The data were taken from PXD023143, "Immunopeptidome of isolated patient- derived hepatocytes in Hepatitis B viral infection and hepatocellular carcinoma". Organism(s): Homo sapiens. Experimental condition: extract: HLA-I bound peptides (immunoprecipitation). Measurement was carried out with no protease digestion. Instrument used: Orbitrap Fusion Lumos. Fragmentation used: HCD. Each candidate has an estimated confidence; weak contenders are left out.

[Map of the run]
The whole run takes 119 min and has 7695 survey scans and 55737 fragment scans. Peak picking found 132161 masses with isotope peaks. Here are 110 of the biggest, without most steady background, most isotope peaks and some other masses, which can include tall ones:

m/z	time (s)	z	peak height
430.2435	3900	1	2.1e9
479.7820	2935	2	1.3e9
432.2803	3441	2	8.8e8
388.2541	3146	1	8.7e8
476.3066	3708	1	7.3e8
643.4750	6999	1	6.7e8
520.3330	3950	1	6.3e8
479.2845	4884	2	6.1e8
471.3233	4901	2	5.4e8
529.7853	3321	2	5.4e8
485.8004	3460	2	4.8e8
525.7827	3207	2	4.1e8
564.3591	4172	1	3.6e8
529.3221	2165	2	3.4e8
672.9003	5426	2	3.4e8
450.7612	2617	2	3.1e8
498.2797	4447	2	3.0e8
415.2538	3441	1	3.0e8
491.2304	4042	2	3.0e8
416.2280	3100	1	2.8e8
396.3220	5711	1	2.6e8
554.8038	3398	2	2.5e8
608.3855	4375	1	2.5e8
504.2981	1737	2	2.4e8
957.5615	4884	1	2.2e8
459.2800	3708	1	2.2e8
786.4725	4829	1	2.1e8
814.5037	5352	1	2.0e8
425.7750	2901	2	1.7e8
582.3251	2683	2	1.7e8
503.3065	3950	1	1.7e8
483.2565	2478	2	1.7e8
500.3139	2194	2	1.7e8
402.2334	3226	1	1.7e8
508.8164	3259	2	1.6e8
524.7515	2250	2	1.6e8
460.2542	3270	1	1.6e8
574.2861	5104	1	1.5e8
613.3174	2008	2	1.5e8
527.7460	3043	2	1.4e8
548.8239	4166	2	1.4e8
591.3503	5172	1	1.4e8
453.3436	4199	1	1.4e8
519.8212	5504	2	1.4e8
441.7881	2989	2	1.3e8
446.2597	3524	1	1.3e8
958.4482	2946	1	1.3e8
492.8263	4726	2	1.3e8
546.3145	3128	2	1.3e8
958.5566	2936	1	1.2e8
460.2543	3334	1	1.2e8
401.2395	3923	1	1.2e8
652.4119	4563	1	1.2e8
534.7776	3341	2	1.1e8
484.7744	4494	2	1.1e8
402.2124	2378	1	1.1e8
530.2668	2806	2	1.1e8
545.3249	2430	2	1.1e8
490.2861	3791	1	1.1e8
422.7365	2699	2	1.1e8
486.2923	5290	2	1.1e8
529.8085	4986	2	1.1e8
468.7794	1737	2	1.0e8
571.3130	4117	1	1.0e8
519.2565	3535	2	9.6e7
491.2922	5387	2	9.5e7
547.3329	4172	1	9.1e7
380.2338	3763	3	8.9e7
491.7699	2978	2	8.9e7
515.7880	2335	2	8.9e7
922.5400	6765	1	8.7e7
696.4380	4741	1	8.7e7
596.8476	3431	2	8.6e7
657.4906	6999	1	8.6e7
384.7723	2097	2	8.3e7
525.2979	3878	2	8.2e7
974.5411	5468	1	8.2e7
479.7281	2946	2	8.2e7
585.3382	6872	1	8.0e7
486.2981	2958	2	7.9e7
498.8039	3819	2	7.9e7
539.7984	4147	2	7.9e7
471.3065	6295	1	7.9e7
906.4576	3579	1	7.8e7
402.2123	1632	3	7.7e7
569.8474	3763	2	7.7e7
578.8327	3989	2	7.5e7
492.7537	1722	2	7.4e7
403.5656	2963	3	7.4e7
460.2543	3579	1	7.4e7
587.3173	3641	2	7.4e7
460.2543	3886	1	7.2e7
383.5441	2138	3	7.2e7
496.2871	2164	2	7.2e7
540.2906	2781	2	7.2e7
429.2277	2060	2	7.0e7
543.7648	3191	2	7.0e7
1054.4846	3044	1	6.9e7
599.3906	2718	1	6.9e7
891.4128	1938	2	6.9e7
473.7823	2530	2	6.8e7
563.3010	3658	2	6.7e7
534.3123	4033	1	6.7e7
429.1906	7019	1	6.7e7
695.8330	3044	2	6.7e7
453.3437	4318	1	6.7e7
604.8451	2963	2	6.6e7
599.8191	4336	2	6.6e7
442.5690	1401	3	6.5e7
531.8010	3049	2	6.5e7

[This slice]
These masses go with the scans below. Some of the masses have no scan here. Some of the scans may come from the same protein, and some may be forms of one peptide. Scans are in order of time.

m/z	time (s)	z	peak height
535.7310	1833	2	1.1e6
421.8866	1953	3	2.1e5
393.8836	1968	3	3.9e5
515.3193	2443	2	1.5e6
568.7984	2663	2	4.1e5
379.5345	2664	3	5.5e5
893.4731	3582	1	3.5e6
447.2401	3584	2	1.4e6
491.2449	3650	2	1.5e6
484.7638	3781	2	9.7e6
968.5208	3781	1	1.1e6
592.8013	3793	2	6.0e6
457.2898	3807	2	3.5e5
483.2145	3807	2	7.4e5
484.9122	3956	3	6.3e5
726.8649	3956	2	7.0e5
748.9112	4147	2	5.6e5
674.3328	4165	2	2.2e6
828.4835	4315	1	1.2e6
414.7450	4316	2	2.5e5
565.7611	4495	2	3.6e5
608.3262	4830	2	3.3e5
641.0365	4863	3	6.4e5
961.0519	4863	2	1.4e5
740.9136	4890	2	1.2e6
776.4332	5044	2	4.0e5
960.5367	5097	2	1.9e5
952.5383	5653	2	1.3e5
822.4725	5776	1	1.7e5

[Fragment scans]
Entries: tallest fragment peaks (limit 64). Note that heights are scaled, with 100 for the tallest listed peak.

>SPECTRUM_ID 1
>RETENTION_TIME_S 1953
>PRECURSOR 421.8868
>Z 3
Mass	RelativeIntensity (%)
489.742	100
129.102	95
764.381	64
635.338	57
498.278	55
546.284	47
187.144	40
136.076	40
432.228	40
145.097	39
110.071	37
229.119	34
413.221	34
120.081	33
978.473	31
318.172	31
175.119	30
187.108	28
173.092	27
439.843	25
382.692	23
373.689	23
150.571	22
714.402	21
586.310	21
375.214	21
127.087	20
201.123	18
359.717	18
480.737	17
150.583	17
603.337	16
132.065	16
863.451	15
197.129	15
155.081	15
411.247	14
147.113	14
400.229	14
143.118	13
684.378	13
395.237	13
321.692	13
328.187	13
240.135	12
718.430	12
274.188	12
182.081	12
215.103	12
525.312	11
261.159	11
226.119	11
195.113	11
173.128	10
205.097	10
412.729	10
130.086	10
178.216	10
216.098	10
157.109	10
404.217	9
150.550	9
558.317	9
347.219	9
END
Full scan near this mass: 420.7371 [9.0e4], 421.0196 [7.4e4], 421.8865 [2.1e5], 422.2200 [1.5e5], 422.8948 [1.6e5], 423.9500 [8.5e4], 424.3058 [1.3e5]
Assignment: ATIDVEHSHVR
Conf.: almost certain
Protein: Ras-related GTP-binding protein A (RRAGA, Q7L523)
Fragment assignments:
- 110.071: imm H
- 145.097: a2
- 155.081: b2-H2O
- 157.109: y1-H2O
- 173.092: b2
- 175.119: y1
- 187.108: int DV-CO
- 201.123: int ID-CO
- 215.103: int DV
- 229.119: int ID
- 274.188: y2
- 318.172: y5²⁺
- 328.187: int IDV
- 373.689: y6-H2O²⁺
- 382.692: y6²⁺
- 411.247: y3
- 432.228: y7²⁺
- 480.737: y8-H2O²⁺
- 489.742: y8²⁺
- 498.278: y4
- 546.284: y9²⁺
- 635.338: y5
- 764.381: y6
- 863.451: y7
- 978.473: y8

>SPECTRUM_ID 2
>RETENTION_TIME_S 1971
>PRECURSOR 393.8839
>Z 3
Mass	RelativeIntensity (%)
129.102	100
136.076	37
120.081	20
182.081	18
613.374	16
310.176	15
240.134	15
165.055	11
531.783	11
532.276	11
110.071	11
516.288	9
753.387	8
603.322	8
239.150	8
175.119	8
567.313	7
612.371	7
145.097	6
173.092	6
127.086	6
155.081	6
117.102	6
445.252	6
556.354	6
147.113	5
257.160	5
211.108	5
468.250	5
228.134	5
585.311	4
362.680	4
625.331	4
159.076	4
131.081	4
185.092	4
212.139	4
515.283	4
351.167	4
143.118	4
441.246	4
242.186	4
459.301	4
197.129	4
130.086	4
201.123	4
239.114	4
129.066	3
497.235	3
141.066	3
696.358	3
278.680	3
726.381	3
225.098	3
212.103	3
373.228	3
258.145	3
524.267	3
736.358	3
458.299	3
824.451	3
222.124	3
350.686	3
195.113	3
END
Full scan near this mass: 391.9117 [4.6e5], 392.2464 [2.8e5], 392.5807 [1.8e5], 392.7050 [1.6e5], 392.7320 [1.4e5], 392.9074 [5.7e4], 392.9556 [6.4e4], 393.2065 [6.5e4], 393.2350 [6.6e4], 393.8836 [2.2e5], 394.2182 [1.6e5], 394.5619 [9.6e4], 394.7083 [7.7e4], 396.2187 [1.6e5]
Assignment: VQQKESGLKY
Conf.: almost certain
Protein: Zinc finger ZZ-type and EF-hand domain-containing protein 1 (ZZEF1, O43149)
Fragment assignments:
- 136.076: imm Y
- 182.081: y1
- 211.108: b2-NH3
- 228.134: b2
- 240.134: int SGL-H2O
- 258.145: int SGL
- 310.176: y2
- 350.686: b6²⁺
- 468.250: y8-NH3²⁺
- 531.783: y9-H2O²⁺
- 532.276: y9-NH3²⁺
- 567.313: y5
- 696.358: y6
- 824.451: y7

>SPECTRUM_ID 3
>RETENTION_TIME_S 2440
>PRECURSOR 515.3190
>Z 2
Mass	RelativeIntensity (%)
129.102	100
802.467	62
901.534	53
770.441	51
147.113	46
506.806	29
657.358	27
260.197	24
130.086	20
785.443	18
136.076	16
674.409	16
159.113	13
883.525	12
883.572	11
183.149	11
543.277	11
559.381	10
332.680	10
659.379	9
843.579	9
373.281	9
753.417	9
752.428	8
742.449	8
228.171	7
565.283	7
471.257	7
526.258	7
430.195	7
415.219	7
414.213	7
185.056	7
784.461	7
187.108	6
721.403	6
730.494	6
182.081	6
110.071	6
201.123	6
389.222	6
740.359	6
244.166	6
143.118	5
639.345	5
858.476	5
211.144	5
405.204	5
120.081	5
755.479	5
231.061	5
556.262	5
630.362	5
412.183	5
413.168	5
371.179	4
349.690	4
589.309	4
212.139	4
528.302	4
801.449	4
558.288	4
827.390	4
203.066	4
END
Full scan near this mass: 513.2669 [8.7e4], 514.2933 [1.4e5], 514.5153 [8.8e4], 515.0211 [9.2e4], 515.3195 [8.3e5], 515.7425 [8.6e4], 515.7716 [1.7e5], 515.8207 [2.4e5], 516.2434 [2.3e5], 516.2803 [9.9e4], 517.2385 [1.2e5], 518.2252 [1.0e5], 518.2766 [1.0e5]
Assignment: KVQDSVLIK
Conf.: almost certain
Protein: Probable helicase senataxin (SETX, Q7Z333)
Fragment assignments:
- 129.102: y1-H2O
- 130.086: y1-NH3
- 147.113: y1
- 159.113: int SV-CO
- 185.056: int DS-H2O
- 187.108: int SV
- 203.066: int DS
- 211.144: b2-NH3
- 228.171: b2
- 260.197: y2
- 373.281: y3
- 415.219: int DSVL
- 430.195: int VQDS
- 471.257: b4
- 506.806: precursor-NH3²⁺
- 558.288: b5
- 559.381: y5
- 639.345: b6-H2O
- 657.358: b6
- 674.409: y6
- 742.449: a7
- 752.428: b7-H2O
- 753.417: b7-NH3
- 770.441: b7
- 784.461: y7-H2O
- 785.443: y7-NH3
- 802.467: y7
- 883.525: b8
- 901.534: y8

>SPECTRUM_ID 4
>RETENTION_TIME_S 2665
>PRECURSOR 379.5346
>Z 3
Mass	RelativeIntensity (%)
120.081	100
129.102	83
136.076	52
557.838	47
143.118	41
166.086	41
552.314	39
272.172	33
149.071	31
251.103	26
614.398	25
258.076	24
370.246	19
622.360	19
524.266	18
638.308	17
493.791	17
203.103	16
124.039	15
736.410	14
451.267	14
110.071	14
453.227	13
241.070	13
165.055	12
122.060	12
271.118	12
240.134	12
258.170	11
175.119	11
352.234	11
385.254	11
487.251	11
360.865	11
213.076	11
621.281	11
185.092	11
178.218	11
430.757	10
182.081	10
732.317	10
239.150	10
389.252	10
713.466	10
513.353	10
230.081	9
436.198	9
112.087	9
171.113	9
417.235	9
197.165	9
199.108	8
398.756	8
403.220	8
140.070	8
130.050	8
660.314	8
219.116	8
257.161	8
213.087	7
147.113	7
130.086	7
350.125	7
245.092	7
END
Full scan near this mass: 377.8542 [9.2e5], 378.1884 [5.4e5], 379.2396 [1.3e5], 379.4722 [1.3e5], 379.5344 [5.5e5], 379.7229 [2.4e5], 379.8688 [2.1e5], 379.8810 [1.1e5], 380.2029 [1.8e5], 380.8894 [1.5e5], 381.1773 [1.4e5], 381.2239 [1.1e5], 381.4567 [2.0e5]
Assignment: KQIENARMF
Conf.: almost certain
Protein: C-1-tetrahydrofolate synthase, cytoplasmic (MTHFD1, P11586)
Fragment assignments:
- 112.087: imm R-NH3
- 120.081: b2-H2O²⁺
- 166.086: y1
- 239.150: b2-H2O
- 240.134: b2-NH3
- 257.161: b2
- 352.234: b3-H2O
- 370.246: b3
- 436.198: y3-NH3
- 453.227: y3
- 524.266: y4
- 621.281: y5-NH3
- 638.308: y5
Probably mixed in: DYM(+15.99)VTKIPR [z=3] - y1 175.119, y2 272.172, y3 385.254, y4 513.353, y5 614.398, y6 713.466

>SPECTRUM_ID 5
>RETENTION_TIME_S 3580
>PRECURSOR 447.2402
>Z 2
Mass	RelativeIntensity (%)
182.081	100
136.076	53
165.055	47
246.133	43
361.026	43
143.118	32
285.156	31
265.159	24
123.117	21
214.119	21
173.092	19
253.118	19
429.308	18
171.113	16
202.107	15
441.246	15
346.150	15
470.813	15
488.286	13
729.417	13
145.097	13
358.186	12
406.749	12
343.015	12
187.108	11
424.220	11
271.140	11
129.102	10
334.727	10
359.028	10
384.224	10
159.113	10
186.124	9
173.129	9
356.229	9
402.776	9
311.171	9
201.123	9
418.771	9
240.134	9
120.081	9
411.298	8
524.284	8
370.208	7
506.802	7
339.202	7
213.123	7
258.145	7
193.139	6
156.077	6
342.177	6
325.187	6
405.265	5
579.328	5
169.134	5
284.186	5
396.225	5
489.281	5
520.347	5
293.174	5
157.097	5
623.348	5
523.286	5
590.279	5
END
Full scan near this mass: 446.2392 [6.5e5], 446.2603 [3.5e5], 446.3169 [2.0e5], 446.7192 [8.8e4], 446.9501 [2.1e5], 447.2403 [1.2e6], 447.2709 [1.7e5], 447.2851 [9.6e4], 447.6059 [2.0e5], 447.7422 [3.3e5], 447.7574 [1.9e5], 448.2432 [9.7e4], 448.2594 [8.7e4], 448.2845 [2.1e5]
Assignment: AVNVGVTAY
Conf.: almost certain
Protein: Spartin (SPART, Q8N0X7)
Fragment assignments:
- 136.076: imm Y
- 143.118: a2
- 171.113: b2
- 182.081: y1
- 240.134: int GVT-H2O
- 253.118: y2
- 258.145: int GVT
- 271.140: int NVG
- 285.156: b3
- 356.229: a4
- 370.208: int VNVG
- 384.224: b4
- 424.220: b5-NH3
- 441.246: b5
- 523.286: b6-NH3
- 623.348: b7-H2O

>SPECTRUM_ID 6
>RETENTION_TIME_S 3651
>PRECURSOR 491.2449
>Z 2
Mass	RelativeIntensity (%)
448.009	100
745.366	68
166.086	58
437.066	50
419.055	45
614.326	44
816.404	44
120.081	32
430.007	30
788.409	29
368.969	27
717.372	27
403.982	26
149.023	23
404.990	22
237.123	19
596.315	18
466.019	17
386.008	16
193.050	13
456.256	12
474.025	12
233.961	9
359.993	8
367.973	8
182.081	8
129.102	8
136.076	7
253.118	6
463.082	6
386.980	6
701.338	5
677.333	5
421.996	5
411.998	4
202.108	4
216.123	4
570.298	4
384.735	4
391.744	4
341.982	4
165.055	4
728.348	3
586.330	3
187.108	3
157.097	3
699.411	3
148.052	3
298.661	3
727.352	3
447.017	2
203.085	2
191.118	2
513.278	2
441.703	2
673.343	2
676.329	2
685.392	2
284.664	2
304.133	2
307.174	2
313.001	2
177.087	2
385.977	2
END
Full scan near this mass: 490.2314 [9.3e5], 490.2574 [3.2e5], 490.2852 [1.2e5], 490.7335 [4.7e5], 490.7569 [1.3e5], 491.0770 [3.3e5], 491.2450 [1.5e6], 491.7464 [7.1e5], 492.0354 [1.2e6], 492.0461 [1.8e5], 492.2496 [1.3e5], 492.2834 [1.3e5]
Assignment: RIADGTMAF
Conf.: almost certain
Protein: Homogentisate 1,2-dioxygenase (HGD, Q93099)
Fragment assignments:
- 120.081: imm F
- 166.086: y1
- 237.123: y2
- 298.661: b6-H2O²⁺
- 304.133: int TMA
- 456.256: b4
- 513.278: b5
- 586.330: a6
- 596.315: b6-H2O
- 614.326: b6
- 717.372: a7
- 727.352: b7-H2O
- 745.366: b7
- 788.409: a8
- 816.404: b8

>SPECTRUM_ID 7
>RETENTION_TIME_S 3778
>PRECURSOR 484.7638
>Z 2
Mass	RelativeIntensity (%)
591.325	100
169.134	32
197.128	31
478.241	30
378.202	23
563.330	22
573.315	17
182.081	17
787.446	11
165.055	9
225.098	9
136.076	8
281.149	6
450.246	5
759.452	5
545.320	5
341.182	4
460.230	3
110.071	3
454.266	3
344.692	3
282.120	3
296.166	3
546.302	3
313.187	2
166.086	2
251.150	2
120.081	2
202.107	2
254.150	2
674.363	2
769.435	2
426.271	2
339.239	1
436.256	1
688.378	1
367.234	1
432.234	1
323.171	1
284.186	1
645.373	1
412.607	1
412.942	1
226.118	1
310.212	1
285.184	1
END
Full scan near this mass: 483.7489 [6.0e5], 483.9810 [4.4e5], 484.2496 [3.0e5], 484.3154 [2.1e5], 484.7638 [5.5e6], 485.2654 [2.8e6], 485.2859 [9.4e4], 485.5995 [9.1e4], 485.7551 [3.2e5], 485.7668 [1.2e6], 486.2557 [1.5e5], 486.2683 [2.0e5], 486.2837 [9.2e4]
Assignment: HSGPVIPVY
Conf.: almost certain
Protein: Transcription factor HES-1 (HES1, Q14469)
Fragment assignments:
- 110.071: imm H
- 136.076: imm Y
- 169.134: int PV-CO
- 182.081: y1
- 197.128: int PV
- 225.098: b2
- 254.150: int GPV
- 281.149: y2
- 282.120: b3
- 296.166: b6²⁺
- 310.212: int PVI
- 341.182: int SGPV
- 344.692: b7²⁺
- 367.234: int GPVI
- 378.202: y3
- 450.246: a5
- 460.230: b5-H2O
- 478.241: b5
- 563.330: a6
- 573.315: b6-H2O
- 591.325: b6
- 688.378: b7
- 759.452: a8
- 769.435: b8-H2O
- 787.446: b8

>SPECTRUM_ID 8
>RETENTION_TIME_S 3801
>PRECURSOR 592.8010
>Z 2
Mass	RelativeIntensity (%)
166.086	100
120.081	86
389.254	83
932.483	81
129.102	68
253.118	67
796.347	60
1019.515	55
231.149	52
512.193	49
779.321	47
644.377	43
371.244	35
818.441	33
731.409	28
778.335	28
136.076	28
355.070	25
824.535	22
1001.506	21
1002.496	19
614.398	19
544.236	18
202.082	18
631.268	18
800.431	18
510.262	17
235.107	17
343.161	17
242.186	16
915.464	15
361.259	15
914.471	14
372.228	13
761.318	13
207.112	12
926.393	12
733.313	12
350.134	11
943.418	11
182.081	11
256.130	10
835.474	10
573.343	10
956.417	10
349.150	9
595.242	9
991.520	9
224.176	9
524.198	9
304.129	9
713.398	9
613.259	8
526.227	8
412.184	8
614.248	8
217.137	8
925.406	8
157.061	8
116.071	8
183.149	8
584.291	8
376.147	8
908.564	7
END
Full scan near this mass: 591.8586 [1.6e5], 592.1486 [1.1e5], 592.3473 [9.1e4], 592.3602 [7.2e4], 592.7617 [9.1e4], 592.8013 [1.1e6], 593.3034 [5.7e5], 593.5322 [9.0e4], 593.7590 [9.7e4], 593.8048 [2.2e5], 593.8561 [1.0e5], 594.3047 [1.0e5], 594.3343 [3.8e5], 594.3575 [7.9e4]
Assignment: KLFPSASSNSF
Conf.: almost certain
Protein: C3a anaphylatoxin chemotactic receptor (C3AR1, Q16581)
Fragment assignments:
- 120.081: imm F
- 166.086: y1
- 202.082: int SN
- 224.176: b2-H2O
- 235.107: y2-H2O
- 242.186: b2
- 253.118: y2
- 256.130: int PSA
- 343.161: int PSAS
- 349.150: y3-H2O
- 350.134: y3-NH3
- 361.259: a3
- 371.244: b3-H2O
- 372.228: b3-NH3
- 376.147: int SSNS
- 389.254: b3
- 510.262: b10²⁺
- 524.198: y5-NH3
- 544.236: int PSASSN
- 573.343: b5
- 584.291: precursor-NH3²⁺
- 595.242: y6-NH3
- 644.377: b6
- 713.398: b7-H2O
- 731.409: b7
- 778.335: y8-H2O
- 779.321: y8-NH3
- 796.347: y8
- 800.431: b8-H2O
- 818.441: b8
- 914.471: b9-H2O
- 915.464: b9-NH3
- 925.406: y9-H2O
- 926.393: y9-NH3
- 932.483: b9
- 943.418: y9
- 991.520: a10
- 1001.506: b10-H2O
- 1002.496: b10-NH3
- 1019.515: b10

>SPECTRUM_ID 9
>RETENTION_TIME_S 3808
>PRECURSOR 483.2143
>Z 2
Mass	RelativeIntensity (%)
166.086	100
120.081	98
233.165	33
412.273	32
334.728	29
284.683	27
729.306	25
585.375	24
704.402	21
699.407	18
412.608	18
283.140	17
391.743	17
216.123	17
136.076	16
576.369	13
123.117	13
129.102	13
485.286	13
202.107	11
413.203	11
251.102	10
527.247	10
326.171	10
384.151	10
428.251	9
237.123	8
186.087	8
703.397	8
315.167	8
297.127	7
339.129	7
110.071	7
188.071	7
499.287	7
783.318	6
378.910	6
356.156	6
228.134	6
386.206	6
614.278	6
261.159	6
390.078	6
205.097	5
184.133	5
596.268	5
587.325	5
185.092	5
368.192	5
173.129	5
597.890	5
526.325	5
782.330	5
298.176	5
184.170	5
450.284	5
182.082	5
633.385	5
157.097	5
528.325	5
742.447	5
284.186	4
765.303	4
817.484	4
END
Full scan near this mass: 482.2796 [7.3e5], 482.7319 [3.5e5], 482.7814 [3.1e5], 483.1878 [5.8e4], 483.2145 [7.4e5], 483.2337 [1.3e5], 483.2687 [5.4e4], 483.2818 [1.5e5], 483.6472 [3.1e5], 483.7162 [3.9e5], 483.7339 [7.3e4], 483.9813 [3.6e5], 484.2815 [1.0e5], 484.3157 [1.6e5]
Assignment: SPLDNSDAF
Conf.: almost certain
Protein: C3a anaphylatoxin chemotactic receptor (C3AR1, Q16581)
Fragment assignments:
- 120.081: imm F
- 157.097: a2
- 166.086: y1
- 185.092: b2
- 237.123: y2
- 298.176: b3
- 326.171: int PLD
- 413.203: b4
- 527.247: b5
- 596.268: b6-H2O
- 614.278: b6
- 729.306: b7
- 782.330: b8-H2O
- 783.318: b8-NH3

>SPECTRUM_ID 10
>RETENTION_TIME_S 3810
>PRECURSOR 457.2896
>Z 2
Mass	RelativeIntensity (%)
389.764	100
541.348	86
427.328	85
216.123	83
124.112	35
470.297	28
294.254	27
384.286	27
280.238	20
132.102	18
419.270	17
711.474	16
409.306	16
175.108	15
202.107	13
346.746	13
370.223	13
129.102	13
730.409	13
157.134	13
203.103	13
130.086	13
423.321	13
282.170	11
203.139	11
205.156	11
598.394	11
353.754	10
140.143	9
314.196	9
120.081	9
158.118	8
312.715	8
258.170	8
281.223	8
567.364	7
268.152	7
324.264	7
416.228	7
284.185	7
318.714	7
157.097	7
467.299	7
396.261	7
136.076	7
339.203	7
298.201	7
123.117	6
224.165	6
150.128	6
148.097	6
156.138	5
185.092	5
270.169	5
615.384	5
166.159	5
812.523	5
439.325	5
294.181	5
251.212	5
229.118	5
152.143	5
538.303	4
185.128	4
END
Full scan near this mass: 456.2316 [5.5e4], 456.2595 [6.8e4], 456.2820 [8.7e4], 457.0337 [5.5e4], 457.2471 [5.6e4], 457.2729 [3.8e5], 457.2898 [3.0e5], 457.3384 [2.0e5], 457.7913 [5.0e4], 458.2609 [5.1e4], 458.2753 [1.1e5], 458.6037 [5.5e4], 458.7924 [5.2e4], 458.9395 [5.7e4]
Assignment: TTIKPGLAL
Conf.: highly likely
Protein: tRNA N6-adenosine threonylcarbamoyltransferase, mitochondrial (OSGEPL1, Q9H4B0)
Fragment assignments:
- 132.102: y1
- 175.108: a2
- 185.092: b2-H2O
- 185.128: y2-H2O
- 203.103: b2
- 203.139: y2
- 470.297: y5
- 598.394: y6
- 711.474: y7
- 812.523: y8

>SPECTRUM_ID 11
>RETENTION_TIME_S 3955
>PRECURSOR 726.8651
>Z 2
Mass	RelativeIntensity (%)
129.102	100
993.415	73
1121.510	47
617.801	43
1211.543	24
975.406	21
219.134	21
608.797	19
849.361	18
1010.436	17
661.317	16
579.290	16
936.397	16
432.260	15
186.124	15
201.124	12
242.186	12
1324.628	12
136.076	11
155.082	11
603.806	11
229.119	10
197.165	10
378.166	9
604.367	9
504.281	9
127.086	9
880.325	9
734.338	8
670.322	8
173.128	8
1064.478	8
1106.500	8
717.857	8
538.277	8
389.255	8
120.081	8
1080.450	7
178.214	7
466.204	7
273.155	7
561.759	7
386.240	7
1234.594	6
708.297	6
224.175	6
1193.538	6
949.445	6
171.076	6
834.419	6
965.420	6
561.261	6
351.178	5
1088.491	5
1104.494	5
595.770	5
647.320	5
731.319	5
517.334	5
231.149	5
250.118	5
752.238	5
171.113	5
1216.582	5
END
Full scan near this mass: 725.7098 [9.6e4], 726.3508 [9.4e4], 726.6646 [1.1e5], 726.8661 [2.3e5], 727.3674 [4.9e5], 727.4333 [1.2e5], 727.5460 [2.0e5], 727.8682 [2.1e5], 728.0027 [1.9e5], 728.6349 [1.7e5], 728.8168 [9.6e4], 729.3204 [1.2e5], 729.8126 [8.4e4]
Assignment: KLFDDDDSGKISL
Conf.: almost certain
Protein: Centrin-3 (CETN3, O15182)
Fragment assignments:
- 120.081: imm F
- 186.124: int GK
- 201.124: y2-H2O
- 219.134: y2
- 224.175: b2-H2O
- 242.186: b2
- 273.155: int SGK
- 386.240: int SGKI
- 389.255: b3
- 504.281: b4
- 517.334: y5
- 561.261: b10²⁺
- 561.759: b10²⁺+i
- 604.367: y6
- 608.797: b11-H2O²⁺
- 617.801: b11²⁺
- 661.317: b12²⁺
- 717.857: precursor-H2O²⁺
- 734.338: b6
- 834.419: y8
- 849.361: b7
- 936.397: b8
- 949.445: y9
- 965.420: a9
- 975.406: b9-H2O
- 993.415: b9
- 1064.478: y10
- 1104.494: b10-NH3
- 1121.510: b10
- 1193.538: y11-H2O
- 1211.543: y11
- 1216.582: b11-H2O
- 1234.594: b11
- 1324.628: y12

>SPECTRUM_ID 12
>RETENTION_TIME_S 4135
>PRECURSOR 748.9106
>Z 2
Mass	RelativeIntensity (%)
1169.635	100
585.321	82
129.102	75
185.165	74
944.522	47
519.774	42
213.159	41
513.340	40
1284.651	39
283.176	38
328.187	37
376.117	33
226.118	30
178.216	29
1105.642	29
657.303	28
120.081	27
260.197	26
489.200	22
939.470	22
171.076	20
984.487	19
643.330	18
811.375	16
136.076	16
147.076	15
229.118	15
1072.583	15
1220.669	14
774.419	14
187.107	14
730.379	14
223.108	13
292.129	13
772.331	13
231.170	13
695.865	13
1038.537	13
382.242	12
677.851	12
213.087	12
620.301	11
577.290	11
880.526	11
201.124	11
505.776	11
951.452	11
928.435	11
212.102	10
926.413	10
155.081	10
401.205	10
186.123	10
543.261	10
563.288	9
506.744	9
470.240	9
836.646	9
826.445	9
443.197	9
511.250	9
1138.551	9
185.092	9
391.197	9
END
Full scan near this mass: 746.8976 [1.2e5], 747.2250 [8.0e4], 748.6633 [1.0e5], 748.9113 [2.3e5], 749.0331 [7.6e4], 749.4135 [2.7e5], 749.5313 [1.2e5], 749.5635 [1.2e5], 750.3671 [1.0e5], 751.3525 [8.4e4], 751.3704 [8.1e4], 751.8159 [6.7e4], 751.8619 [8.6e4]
Assignment: VLDPQGLM(+15.99)NPGKVL
Conf.: almost certain
Protein: Probable D-lactate dehydrogenase, mitochondrial (LDHD, Q86WU2)
Fragment assignments:
- 185.165: a2
- 213.159: b2
- 231.170: y2
- 283.176: int PGK
- 328.187: b3
- 382.242: int PGKV
- 513.340: y5
- 543.261: int PQGLM(+15.99)
- 585.321: y11²⁺
- 657.303: int PQGLM(+15.99)N
- 774.419: y7
- 880.526: y9-CH4SO
- 944.522: y9
- 984.487: b9
- 1072.583: y10
- 1105.642: y11-CH4SO
- 1138.551: b11
- 1169.635: y11
- 1220.669: y12-CH4SO
- 1284.651: y12

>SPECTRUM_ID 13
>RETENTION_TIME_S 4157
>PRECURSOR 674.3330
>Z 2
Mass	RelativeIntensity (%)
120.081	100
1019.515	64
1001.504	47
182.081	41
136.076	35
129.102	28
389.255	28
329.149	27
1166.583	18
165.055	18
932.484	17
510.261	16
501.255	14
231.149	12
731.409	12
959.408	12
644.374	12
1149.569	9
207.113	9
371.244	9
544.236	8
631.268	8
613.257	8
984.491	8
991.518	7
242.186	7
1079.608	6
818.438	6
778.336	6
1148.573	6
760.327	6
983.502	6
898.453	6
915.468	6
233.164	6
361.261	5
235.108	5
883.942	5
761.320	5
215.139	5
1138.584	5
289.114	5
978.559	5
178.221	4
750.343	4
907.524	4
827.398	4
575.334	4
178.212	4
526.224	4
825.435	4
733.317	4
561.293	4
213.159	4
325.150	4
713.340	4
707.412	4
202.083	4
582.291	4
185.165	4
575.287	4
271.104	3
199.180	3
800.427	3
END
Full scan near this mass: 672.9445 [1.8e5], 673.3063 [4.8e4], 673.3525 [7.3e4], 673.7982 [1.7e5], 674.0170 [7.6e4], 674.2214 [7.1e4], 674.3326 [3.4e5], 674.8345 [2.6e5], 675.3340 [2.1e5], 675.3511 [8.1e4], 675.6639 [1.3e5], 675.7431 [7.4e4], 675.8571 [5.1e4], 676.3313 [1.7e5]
Compared with scan 8, this peptide measures about 163.06 Da heavier. The peaks in common include that scan's b2, b3, b6, b7, b8, b9, b10 and b10²⁺. Moved by the same mass: scan 8's y1 to 329.149 (y2 here), y8 to 959.408 (y9 here).
Assignment: KLFPSASSNSFY
Conf.: almost certain
Protein: C3a anaphylatoxin chemotactic receptor (C3AR1, Q16581)
Fragment assignments:
- 120.081: imm F
- 136.076: imm Y
- 182.081: y1
- 202.083: int SN
- 207.113: int SF-CO
- 235.108: int SF
- 242.186: b2
- 271.104: int SSN-H2O
- 289.114: int SSN
- 329.149: y2
- 361.261: a3
- 371.244: b3-H2O
- 389.255: b3
- 501.255: b10-H2O²⁺
- 510.261: b10²⁺
- 544.236: int PSASSN
- 575.287: b11-NH3²⁺
- 644.374: b6
- 731.409: b7
- 800.427: b8-H2O
- 818.438: b8
- 932.484: b9
- 959.408: y9
- 991.518: a10
- 1001.504: b10-H2O
- 1019.515: b10
- 1138.584: a11
- 1148.573: b11-H2O
- 1166.583: b11

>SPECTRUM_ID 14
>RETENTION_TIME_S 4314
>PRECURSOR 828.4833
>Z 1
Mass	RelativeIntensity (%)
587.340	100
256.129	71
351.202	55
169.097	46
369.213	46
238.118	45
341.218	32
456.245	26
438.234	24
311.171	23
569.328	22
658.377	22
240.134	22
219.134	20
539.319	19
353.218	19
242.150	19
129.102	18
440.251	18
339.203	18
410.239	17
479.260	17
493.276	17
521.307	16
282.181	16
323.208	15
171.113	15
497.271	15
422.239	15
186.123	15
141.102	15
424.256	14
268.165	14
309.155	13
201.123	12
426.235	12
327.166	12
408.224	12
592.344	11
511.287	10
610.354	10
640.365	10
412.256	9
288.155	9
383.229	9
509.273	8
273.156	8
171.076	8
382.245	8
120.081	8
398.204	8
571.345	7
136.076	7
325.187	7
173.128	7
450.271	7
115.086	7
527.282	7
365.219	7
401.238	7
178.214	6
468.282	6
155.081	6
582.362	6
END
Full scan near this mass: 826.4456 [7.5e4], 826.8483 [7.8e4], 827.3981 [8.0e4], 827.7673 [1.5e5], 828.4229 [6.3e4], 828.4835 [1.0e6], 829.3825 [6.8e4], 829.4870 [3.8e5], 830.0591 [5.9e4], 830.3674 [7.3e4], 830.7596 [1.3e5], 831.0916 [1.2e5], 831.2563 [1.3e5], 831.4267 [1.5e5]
Assignment: VAAPASLSL
Conf.: highly likely
Protein: Spartin (SPART, Q8N0X7)
Fragment assignments:
- 171.113: b2
- 201.123: y2-H2O
- 219.134: y2
- 238.118: int PAS-H2O
- 240.134: int AAP
- 242.150: b3
- 256.129: int PAS
- 288.155: int SLS
- 311.171: int AAPA
- 327.166: int APAS
- 339.203: b4
- 369.213: int PASL
- 382.245: a5
- 401.238: y4-H2O
- 410.239: b5
- 456.245: int PASLS
- 479.260: b6-H2O
- 497.271: b6
- 569.328: y6-H2O
- 582.362: a7
- 587.340: y6
- 592.344: b7-H2O
- 610.354: b7
- 640.365: y7-H2O
- 658.377: y7

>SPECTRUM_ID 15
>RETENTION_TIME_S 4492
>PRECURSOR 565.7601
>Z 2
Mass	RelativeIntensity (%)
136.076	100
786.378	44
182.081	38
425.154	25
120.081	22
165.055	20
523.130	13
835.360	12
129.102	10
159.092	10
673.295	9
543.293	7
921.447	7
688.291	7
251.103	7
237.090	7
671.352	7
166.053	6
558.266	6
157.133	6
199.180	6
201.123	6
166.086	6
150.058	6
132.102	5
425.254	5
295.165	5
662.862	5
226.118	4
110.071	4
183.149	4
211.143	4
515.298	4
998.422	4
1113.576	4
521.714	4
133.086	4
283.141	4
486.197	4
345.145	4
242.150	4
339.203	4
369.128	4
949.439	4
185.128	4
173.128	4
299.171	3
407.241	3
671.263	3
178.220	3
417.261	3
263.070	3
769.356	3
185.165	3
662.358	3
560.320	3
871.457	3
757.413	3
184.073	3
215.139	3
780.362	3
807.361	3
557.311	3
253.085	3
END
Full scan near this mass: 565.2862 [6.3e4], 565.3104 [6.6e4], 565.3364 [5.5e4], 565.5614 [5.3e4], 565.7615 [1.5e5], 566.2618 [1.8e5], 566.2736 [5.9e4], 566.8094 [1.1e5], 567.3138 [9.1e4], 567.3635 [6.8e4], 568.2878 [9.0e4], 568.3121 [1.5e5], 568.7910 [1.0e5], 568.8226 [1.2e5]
Assignment: LPQGFQDYY
Conf.: almost certain
Protein: C3a anaphylatoxin chemotactic receptor (C3AR1, Q16581)
Fragment assignments:
- 120.081: imm F
- 136.076: imm Y
- 182.081: y1
- 183.149: a2
- 211.143: b2
- 226.118: int PQ
- 283.141: int PQG
- 339.203: b3
- 345.145: y2
- 515.298: a5
- 543.293: b5
- 558.266: int PQGFQ
- 671.352: b6
- 673.295: int PQGFQD
- 769.356: b7-NH3
- 786.378: b7
- 921.447: a8
- 949.439: b8

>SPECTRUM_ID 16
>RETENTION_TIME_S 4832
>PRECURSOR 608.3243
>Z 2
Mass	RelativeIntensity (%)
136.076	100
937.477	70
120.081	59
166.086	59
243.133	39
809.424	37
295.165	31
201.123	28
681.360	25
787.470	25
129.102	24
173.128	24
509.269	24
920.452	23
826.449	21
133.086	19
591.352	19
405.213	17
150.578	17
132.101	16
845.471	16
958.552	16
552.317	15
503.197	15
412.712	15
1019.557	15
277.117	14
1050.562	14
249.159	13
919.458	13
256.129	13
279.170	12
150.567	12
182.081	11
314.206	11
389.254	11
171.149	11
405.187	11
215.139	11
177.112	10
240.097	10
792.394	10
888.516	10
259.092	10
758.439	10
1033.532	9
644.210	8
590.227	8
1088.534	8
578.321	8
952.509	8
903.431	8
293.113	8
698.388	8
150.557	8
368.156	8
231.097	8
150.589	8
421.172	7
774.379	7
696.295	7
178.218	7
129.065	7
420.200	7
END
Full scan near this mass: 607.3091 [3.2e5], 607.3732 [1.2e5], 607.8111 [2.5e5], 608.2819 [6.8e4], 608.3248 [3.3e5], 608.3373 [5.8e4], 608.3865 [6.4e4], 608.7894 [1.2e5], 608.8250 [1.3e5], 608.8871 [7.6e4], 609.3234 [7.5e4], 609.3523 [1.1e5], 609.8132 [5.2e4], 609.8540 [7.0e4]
Assignment: KLFYEQQLF
Conf.: almost certain
Protein: Kelch repeat and BTB domain-containing protein 2 (KBTBD2, Q8IY47)
Fragment assignments:
- 120.081: imm F
- 136.076: imm Y
- 166.086: y1
- 279.170: y2
- 293.113: int YE
- 389.254: b3
- 405.213: b6²⁺
- 421.172: int YEQ
- 552.317: b4
- 681.360: b5
- 792.394: b6-NH3
- 809.424: b6
- 919.458: b7-H2O
- 920.452: b7-NH3
- 937.477: b7
- 1033.532: b8-NH3
- 1050.562: b8

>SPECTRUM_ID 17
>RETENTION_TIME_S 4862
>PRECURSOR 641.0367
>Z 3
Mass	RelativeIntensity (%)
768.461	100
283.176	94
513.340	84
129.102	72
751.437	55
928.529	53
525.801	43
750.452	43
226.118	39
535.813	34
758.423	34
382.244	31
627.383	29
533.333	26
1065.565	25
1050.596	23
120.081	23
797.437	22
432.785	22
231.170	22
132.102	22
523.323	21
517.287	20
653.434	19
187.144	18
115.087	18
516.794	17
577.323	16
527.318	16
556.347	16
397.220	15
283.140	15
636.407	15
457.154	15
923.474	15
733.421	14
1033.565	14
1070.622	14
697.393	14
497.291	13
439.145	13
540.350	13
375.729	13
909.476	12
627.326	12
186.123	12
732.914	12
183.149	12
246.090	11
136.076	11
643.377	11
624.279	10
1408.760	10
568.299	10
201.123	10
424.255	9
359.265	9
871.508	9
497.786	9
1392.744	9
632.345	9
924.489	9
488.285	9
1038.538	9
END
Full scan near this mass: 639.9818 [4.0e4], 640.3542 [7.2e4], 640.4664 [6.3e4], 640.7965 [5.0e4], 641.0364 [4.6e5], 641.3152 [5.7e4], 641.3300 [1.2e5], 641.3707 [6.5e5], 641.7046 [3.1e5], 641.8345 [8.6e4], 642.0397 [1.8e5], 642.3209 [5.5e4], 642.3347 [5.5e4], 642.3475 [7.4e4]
Compared with scan 12, this peptide measures about 424.28 Da heavier. Shared peaks include that scan's y2 and y5. Shifted by that mass: scan 12's b9 to 1408.760 (b13 here).
Assignment: QLKAVLDPQGLMNPGKVL
Conf.: almost certain
Protein: Probable D-lactate dehydrogenase, mitochondrial (LDHD, Q86WU2)
Fragment assignments:
- 132.102: y1
- 186.123: int GK
- 226.118: int PQ
- 231.170: y2
- 246.090: int MN
- 283.140: int PQG
- 283.176: int PGK
- 359.265: y3
- 375.729: b7-H2O²⁺
- 382.244: int PGKV
- 397.220: int NPGK
- 424.255: b4-NH3
- 488.285: b9-H2O²⁺
- 497.291: b9²⁺
- 513.340: y5
- 516.794: b10-H2O²⁺
- 517.287: b10-NH3²⁺
- 523.323: b5-NH3
- 525.801: b10²⁺
- 540.350: b5
- 577.323: y11²⁺
- 627.383: y6
- 636.407: b6-NH3
- 653.434: b6
- 750.452: b7-H2O
- 751.437: b7-NH3
- 758.423: y7
- 768.461: b7
- 871.508: y8
- 928.529: y9
- 1033.565: b10-NH3
- 1050.596: b10
- 1408.760: b13

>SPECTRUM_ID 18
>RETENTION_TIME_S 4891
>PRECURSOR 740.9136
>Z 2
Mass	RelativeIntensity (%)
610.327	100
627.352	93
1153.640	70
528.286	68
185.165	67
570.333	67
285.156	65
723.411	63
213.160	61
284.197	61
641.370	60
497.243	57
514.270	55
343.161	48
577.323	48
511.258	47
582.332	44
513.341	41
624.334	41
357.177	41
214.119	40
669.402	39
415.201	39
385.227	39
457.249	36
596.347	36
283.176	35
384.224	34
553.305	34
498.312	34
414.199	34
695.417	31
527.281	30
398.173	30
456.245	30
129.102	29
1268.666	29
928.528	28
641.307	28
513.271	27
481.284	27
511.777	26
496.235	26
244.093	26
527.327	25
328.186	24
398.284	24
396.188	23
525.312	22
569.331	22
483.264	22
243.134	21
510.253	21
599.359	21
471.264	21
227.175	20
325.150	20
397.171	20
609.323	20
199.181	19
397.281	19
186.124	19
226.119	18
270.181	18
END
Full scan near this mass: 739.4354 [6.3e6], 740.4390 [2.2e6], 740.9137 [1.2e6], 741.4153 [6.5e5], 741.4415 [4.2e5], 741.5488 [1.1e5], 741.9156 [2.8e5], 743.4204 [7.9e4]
Against scan 12, this peptide measures about 15.99 Da lighter. Shared peaks include scan 12's b2, b3 and y5. Shifted by that mass, divided by the ion's charge: scan 12's y9 to 928.528, y11 to 1153.640, y11²⁺ to 577.323, y12 to 1268.666.
Assignment: VLDPQGLMNPGKVL
Conf.: highly likely
Protein: Probable D-lactate dehydrogenase, mitochondrial (LDHD, Q86WU2)
Fragment assignments:
- 185.165: a2
- 213.160: b2
- 283.176: int PGK
- 328.186: b3
- 513.341: y5
- 577.323: y11²⁺
- 641.307: int PQGLMN
- 723.411: b7
- 928.528: y9
- 1153.640: y11
- 1268.666: y12

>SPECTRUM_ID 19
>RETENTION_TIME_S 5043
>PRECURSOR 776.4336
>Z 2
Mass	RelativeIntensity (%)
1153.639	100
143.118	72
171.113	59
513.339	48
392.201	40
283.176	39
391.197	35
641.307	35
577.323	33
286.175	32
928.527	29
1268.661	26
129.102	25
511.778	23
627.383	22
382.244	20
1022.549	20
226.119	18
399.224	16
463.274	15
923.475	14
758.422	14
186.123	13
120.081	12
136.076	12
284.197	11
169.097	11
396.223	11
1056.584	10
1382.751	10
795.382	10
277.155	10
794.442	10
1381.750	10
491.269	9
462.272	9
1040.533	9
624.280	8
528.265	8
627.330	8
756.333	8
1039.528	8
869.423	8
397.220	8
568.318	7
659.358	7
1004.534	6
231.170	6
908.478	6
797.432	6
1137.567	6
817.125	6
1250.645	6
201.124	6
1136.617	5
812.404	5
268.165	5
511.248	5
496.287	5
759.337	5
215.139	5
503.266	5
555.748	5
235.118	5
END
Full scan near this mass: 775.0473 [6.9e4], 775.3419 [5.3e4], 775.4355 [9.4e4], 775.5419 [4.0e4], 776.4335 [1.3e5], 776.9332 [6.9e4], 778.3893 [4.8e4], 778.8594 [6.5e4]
Against scan 18, the neutral mass is about 71.04 Da heavier. The peaks in common include that scan's y5, y9, y11, y11²⁺ and y12. Moved by the same mass: scan 18's b2 to 284.197 (b3 here), b3 to 399.224 (b4 here), b7 to 794.442 (b8 here).
Assignment: AVLDPQGLMNPGKVL
Conf.: almost certain
Protein: Probable D-lactate dehydrogenase, mitochondrial (LDHD, Q86WU2)
Fragment assignments:
- 143.118: a2
- 171.113: b2
- 186.123: int GK
- 226.119: int PQ
- 231.170: y2
- 283.176: int PGK
- 284.197: b3
- 382.244: int PGKV
- 396.223: int PQGL
- 397.220: int NPGK
- 399.224: b4
- 513.339: y5
- 577.323: y11²⁺
- 627.383: y6
- 641.307: int PQGLMN
- 758.422: y7
- 794.442: b8
- 928.527: y9
- 1039.528: b10
- 1040.533: b10+i
- 1056.584: y10
- 1136.617: y11-NH3
- 1153.639: y11
- 1250.645: y12-H2O
- 1268.661: y12
- 1381.750: y13
- 1382.751: y13+i

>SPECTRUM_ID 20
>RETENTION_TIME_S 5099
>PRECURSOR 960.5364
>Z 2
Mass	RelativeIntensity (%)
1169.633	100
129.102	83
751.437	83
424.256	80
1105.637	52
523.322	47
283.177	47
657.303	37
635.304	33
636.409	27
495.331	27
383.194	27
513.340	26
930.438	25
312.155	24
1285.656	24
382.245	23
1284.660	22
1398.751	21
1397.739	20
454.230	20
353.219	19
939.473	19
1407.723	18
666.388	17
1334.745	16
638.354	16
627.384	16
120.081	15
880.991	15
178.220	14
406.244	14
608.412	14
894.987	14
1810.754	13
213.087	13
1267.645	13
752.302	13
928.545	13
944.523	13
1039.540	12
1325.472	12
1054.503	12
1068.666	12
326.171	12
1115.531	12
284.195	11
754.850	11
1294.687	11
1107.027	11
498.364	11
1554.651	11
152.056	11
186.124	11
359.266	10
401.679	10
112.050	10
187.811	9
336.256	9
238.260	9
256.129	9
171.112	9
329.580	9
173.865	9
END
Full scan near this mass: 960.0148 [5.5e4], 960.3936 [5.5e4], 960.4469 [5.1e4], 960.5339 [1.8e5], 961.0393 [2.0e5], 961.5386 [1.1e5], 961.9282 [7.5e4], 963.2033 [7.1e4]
Relative to scan 17, the neutral mass is about 1.03 Da lighter. The peaks in common include scan 17's y3, y5 and y6. Shifted by that mass: scan 17's b13 to 1407.723.
Assignment: (-17.03)-QLKAVLDPQGLM(+15.99)NPGKVL
Conf.: almost certain
Protein: Probable D-lactate dehydrogenase, mitochondrial (LDHD, Q86WU2)
Fragment assignments:
- 283.177: int PGK
- 284.195: int AVL
- 326.171: int LDP
- 353.219: b3
- 359.266: y3
- 382.245: int PGKV
- 406.244: b4-H2O
- 424.256: b4
- 454.230: int LDPQ
- 495.331: a5
- 513.340: y5
- 523.322: b5
- 608.412: a6
- 627.384: y6
- 636.409: b6
- 657.303: int PQGLM(+15.99)N
- 751.437: b7
- 894.987: b17²⁺
- 944.523: y9
- 1105.637: y11-CH4SO
- 1169.633: y11
- 1267.645: y12-NH3
- 1284.660: y12
- 1285.656: y12+i
- 1397.739: y13
- 1398.751: y13+i
- 1407.723: b13

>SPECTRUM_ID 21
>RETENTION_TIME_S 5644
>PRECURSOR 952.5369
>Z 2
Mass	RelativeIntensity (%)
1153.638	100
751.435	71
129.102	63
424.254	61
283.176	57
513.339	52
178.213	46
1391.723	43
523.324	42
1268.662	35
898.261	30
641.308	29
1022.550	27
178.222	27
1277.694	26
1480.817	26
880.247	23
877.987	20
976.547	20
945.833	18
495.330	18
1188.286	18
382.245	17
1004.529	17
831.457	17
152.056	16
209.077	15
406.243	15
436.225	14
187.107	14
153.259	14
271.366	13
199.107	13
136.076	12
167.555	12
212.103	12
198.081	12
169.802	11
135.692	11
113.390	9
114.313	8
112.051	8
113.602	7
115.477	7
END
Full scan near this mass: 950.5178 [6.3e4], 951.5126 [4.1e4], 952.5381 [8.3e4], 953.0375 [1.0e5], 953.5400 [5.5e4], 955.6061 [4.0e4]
Relative to scan 20, the neutral mass is about 16.00 Da lighter. Recurring here: scan 20's b4, b5, b7 and y5. Shifted by that mass: that scan's b13 to 1391.723, y11 to 1153.638, y12 to 1268.662.
Assignment: (-17.03)-QLKAVLDPQGLMNPGKVL
Conf.: highly likely
Protein: Probable D-lactate dehydrogenase, mitochondrial (LDHD, Q86WU2)
Fragment assignments:
- 212.103: int NP
- 283.176: int PGK
- 382.245: int PGKV
- 406.243: b4-H2O
- 424.254: b4
- 495.330: a5
- 513.339: y5
- 523.324: b5
- 641.308: int PQGLMN
- 751.435: b7
- 831.457: b8-NH3
- 877.987: b17-H2O²⁺
- 976.547: b9
- 1153.638: y11
- 1268.662: y12
- 1277.694: b12
- 1391.723: b13
- 1480.817: y14

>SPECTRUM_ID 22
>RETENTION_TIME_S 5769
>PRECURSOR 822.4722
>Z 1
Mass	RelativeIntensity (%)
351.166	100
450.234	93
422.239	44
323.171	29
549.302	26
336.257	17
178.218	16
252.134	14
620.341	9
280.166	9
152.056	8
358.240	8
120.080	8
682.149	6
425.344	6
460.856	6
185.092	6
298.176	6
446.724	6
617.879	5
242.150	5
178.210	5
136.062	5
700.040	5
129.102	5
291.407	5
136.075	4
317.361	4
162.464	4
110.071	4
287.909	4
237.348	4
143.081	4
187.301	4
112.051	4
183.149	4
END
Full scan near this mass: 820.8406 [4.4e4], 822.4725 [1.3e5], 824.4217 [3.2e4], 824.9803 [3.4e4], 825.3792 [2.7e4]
Assignment: (-17.03)-QPAAVVAAL
Conf.: highly likely
Protein: Probable helicase senataxin (SETX, Q7Z333)
Fragment assignments:
- 143.081: int AA
- 242.150: int AAV
- 252.134: a3
- 323.171: a4
- 351.166: b4
- 422.239: a5
- 450.234: b5
- 549.302: b6
- 620.341: b7

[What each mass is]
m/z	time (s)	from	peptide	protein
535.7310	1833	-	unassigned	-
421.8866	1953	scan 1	ATIDVEHSHVR	RRAGA
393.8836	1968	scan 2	VQQKESGLKY	ZZEF1
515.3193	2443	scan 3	KVQDSVLIK	SETX
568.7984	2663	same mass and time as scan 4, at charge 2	KQIENARMF	MTHFD1
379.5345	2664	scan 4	KQIENARMF	MTHFD1
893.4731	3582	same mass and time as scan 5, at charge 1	AVNVGVTAY	SPART
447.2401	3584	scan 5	AVNVGVTAY	SPART
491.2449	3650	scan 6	RIADGTMAF	HGD
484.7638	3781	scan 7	HSGPVIPVY	HES1
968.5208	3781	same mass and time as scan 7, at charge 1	HSGPVIPVY	HES1
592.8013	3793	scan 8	KLFPSASSNSF	C3AR1
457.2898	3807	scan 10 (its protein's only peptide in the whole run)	TTIKPGLAL	OSGEPL1 (rests on one peptide)
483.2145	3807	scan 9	SPLDNSDAF	C3AR1
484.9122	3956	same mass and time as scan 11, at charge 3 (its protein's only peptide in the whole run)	KLFDDDDSGKISL	CETN3 (rests on one peptide)
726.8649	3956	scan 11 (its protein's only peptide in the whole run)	KLFDDDDSGKISL	CETN3 (rests on one peptide)
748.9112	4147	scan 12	VLDPQGLM(+15.99)NPGKVL	LDHD
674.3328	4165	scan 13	KLFPSASSNSFY	C3AR1
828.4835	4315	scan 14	VAAPASLSL	SPART
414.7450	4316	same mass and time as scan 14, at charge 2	VAAPASLSL	SPART
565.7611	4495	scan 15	LPQGFQDYY	C3AR1
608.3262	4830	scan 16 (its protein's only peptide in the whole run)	KLFYEQQLF	KBTBD2 (rests on one peptide)
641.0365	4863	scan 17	QLKAVLDPQGLMNPGKVL	LDHD
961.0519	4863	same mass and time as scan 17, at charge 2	QLKAVLDPQGLMNPGKVL	LDHD
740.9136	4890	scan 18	VLDPQGLMNPGKVL	LDHD
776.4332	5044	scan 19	AVLDPQGLMNPGKVL	LDHD
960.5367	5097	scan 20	(-17.03)-QLKAVLDPQGLM(+15.99)NPGKVL	LDHD
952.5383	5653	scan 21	(-17.03)-QLKAVLDPQGLMNPGKVL	LDHD
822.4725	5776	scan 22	(-17.03)-QPAAVVAAL	SETX

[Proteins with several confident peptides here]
- Scans 3 and 22: 2 peptides of Probable helicase senataxin (SETX, Q7Z333). These scans cover residues 651-659 and 2589-2597 of its 2677 residues.
- Scans 5 and 14: 2 peptides of Spartin (SPART, Q8N0X7). These scans cover residues 153-161 and 594-602 of its 666 residues.
- Scans 8, 9, 13 and 15: 4 peptides of C3a anaphylatoxin chemotactic receptor (C3AR1, Q16581). These scans cover residues 281-289, 295-306 and 310-318 of its 482 residues.
- Scans 12, 17, 18, 19, 20 and 21: 3 peptides of Probable D-lactate dehydrogenase, mitochondrial (LDHD, Q86WU2). These scans cover residues 490-507 of its 507 residues.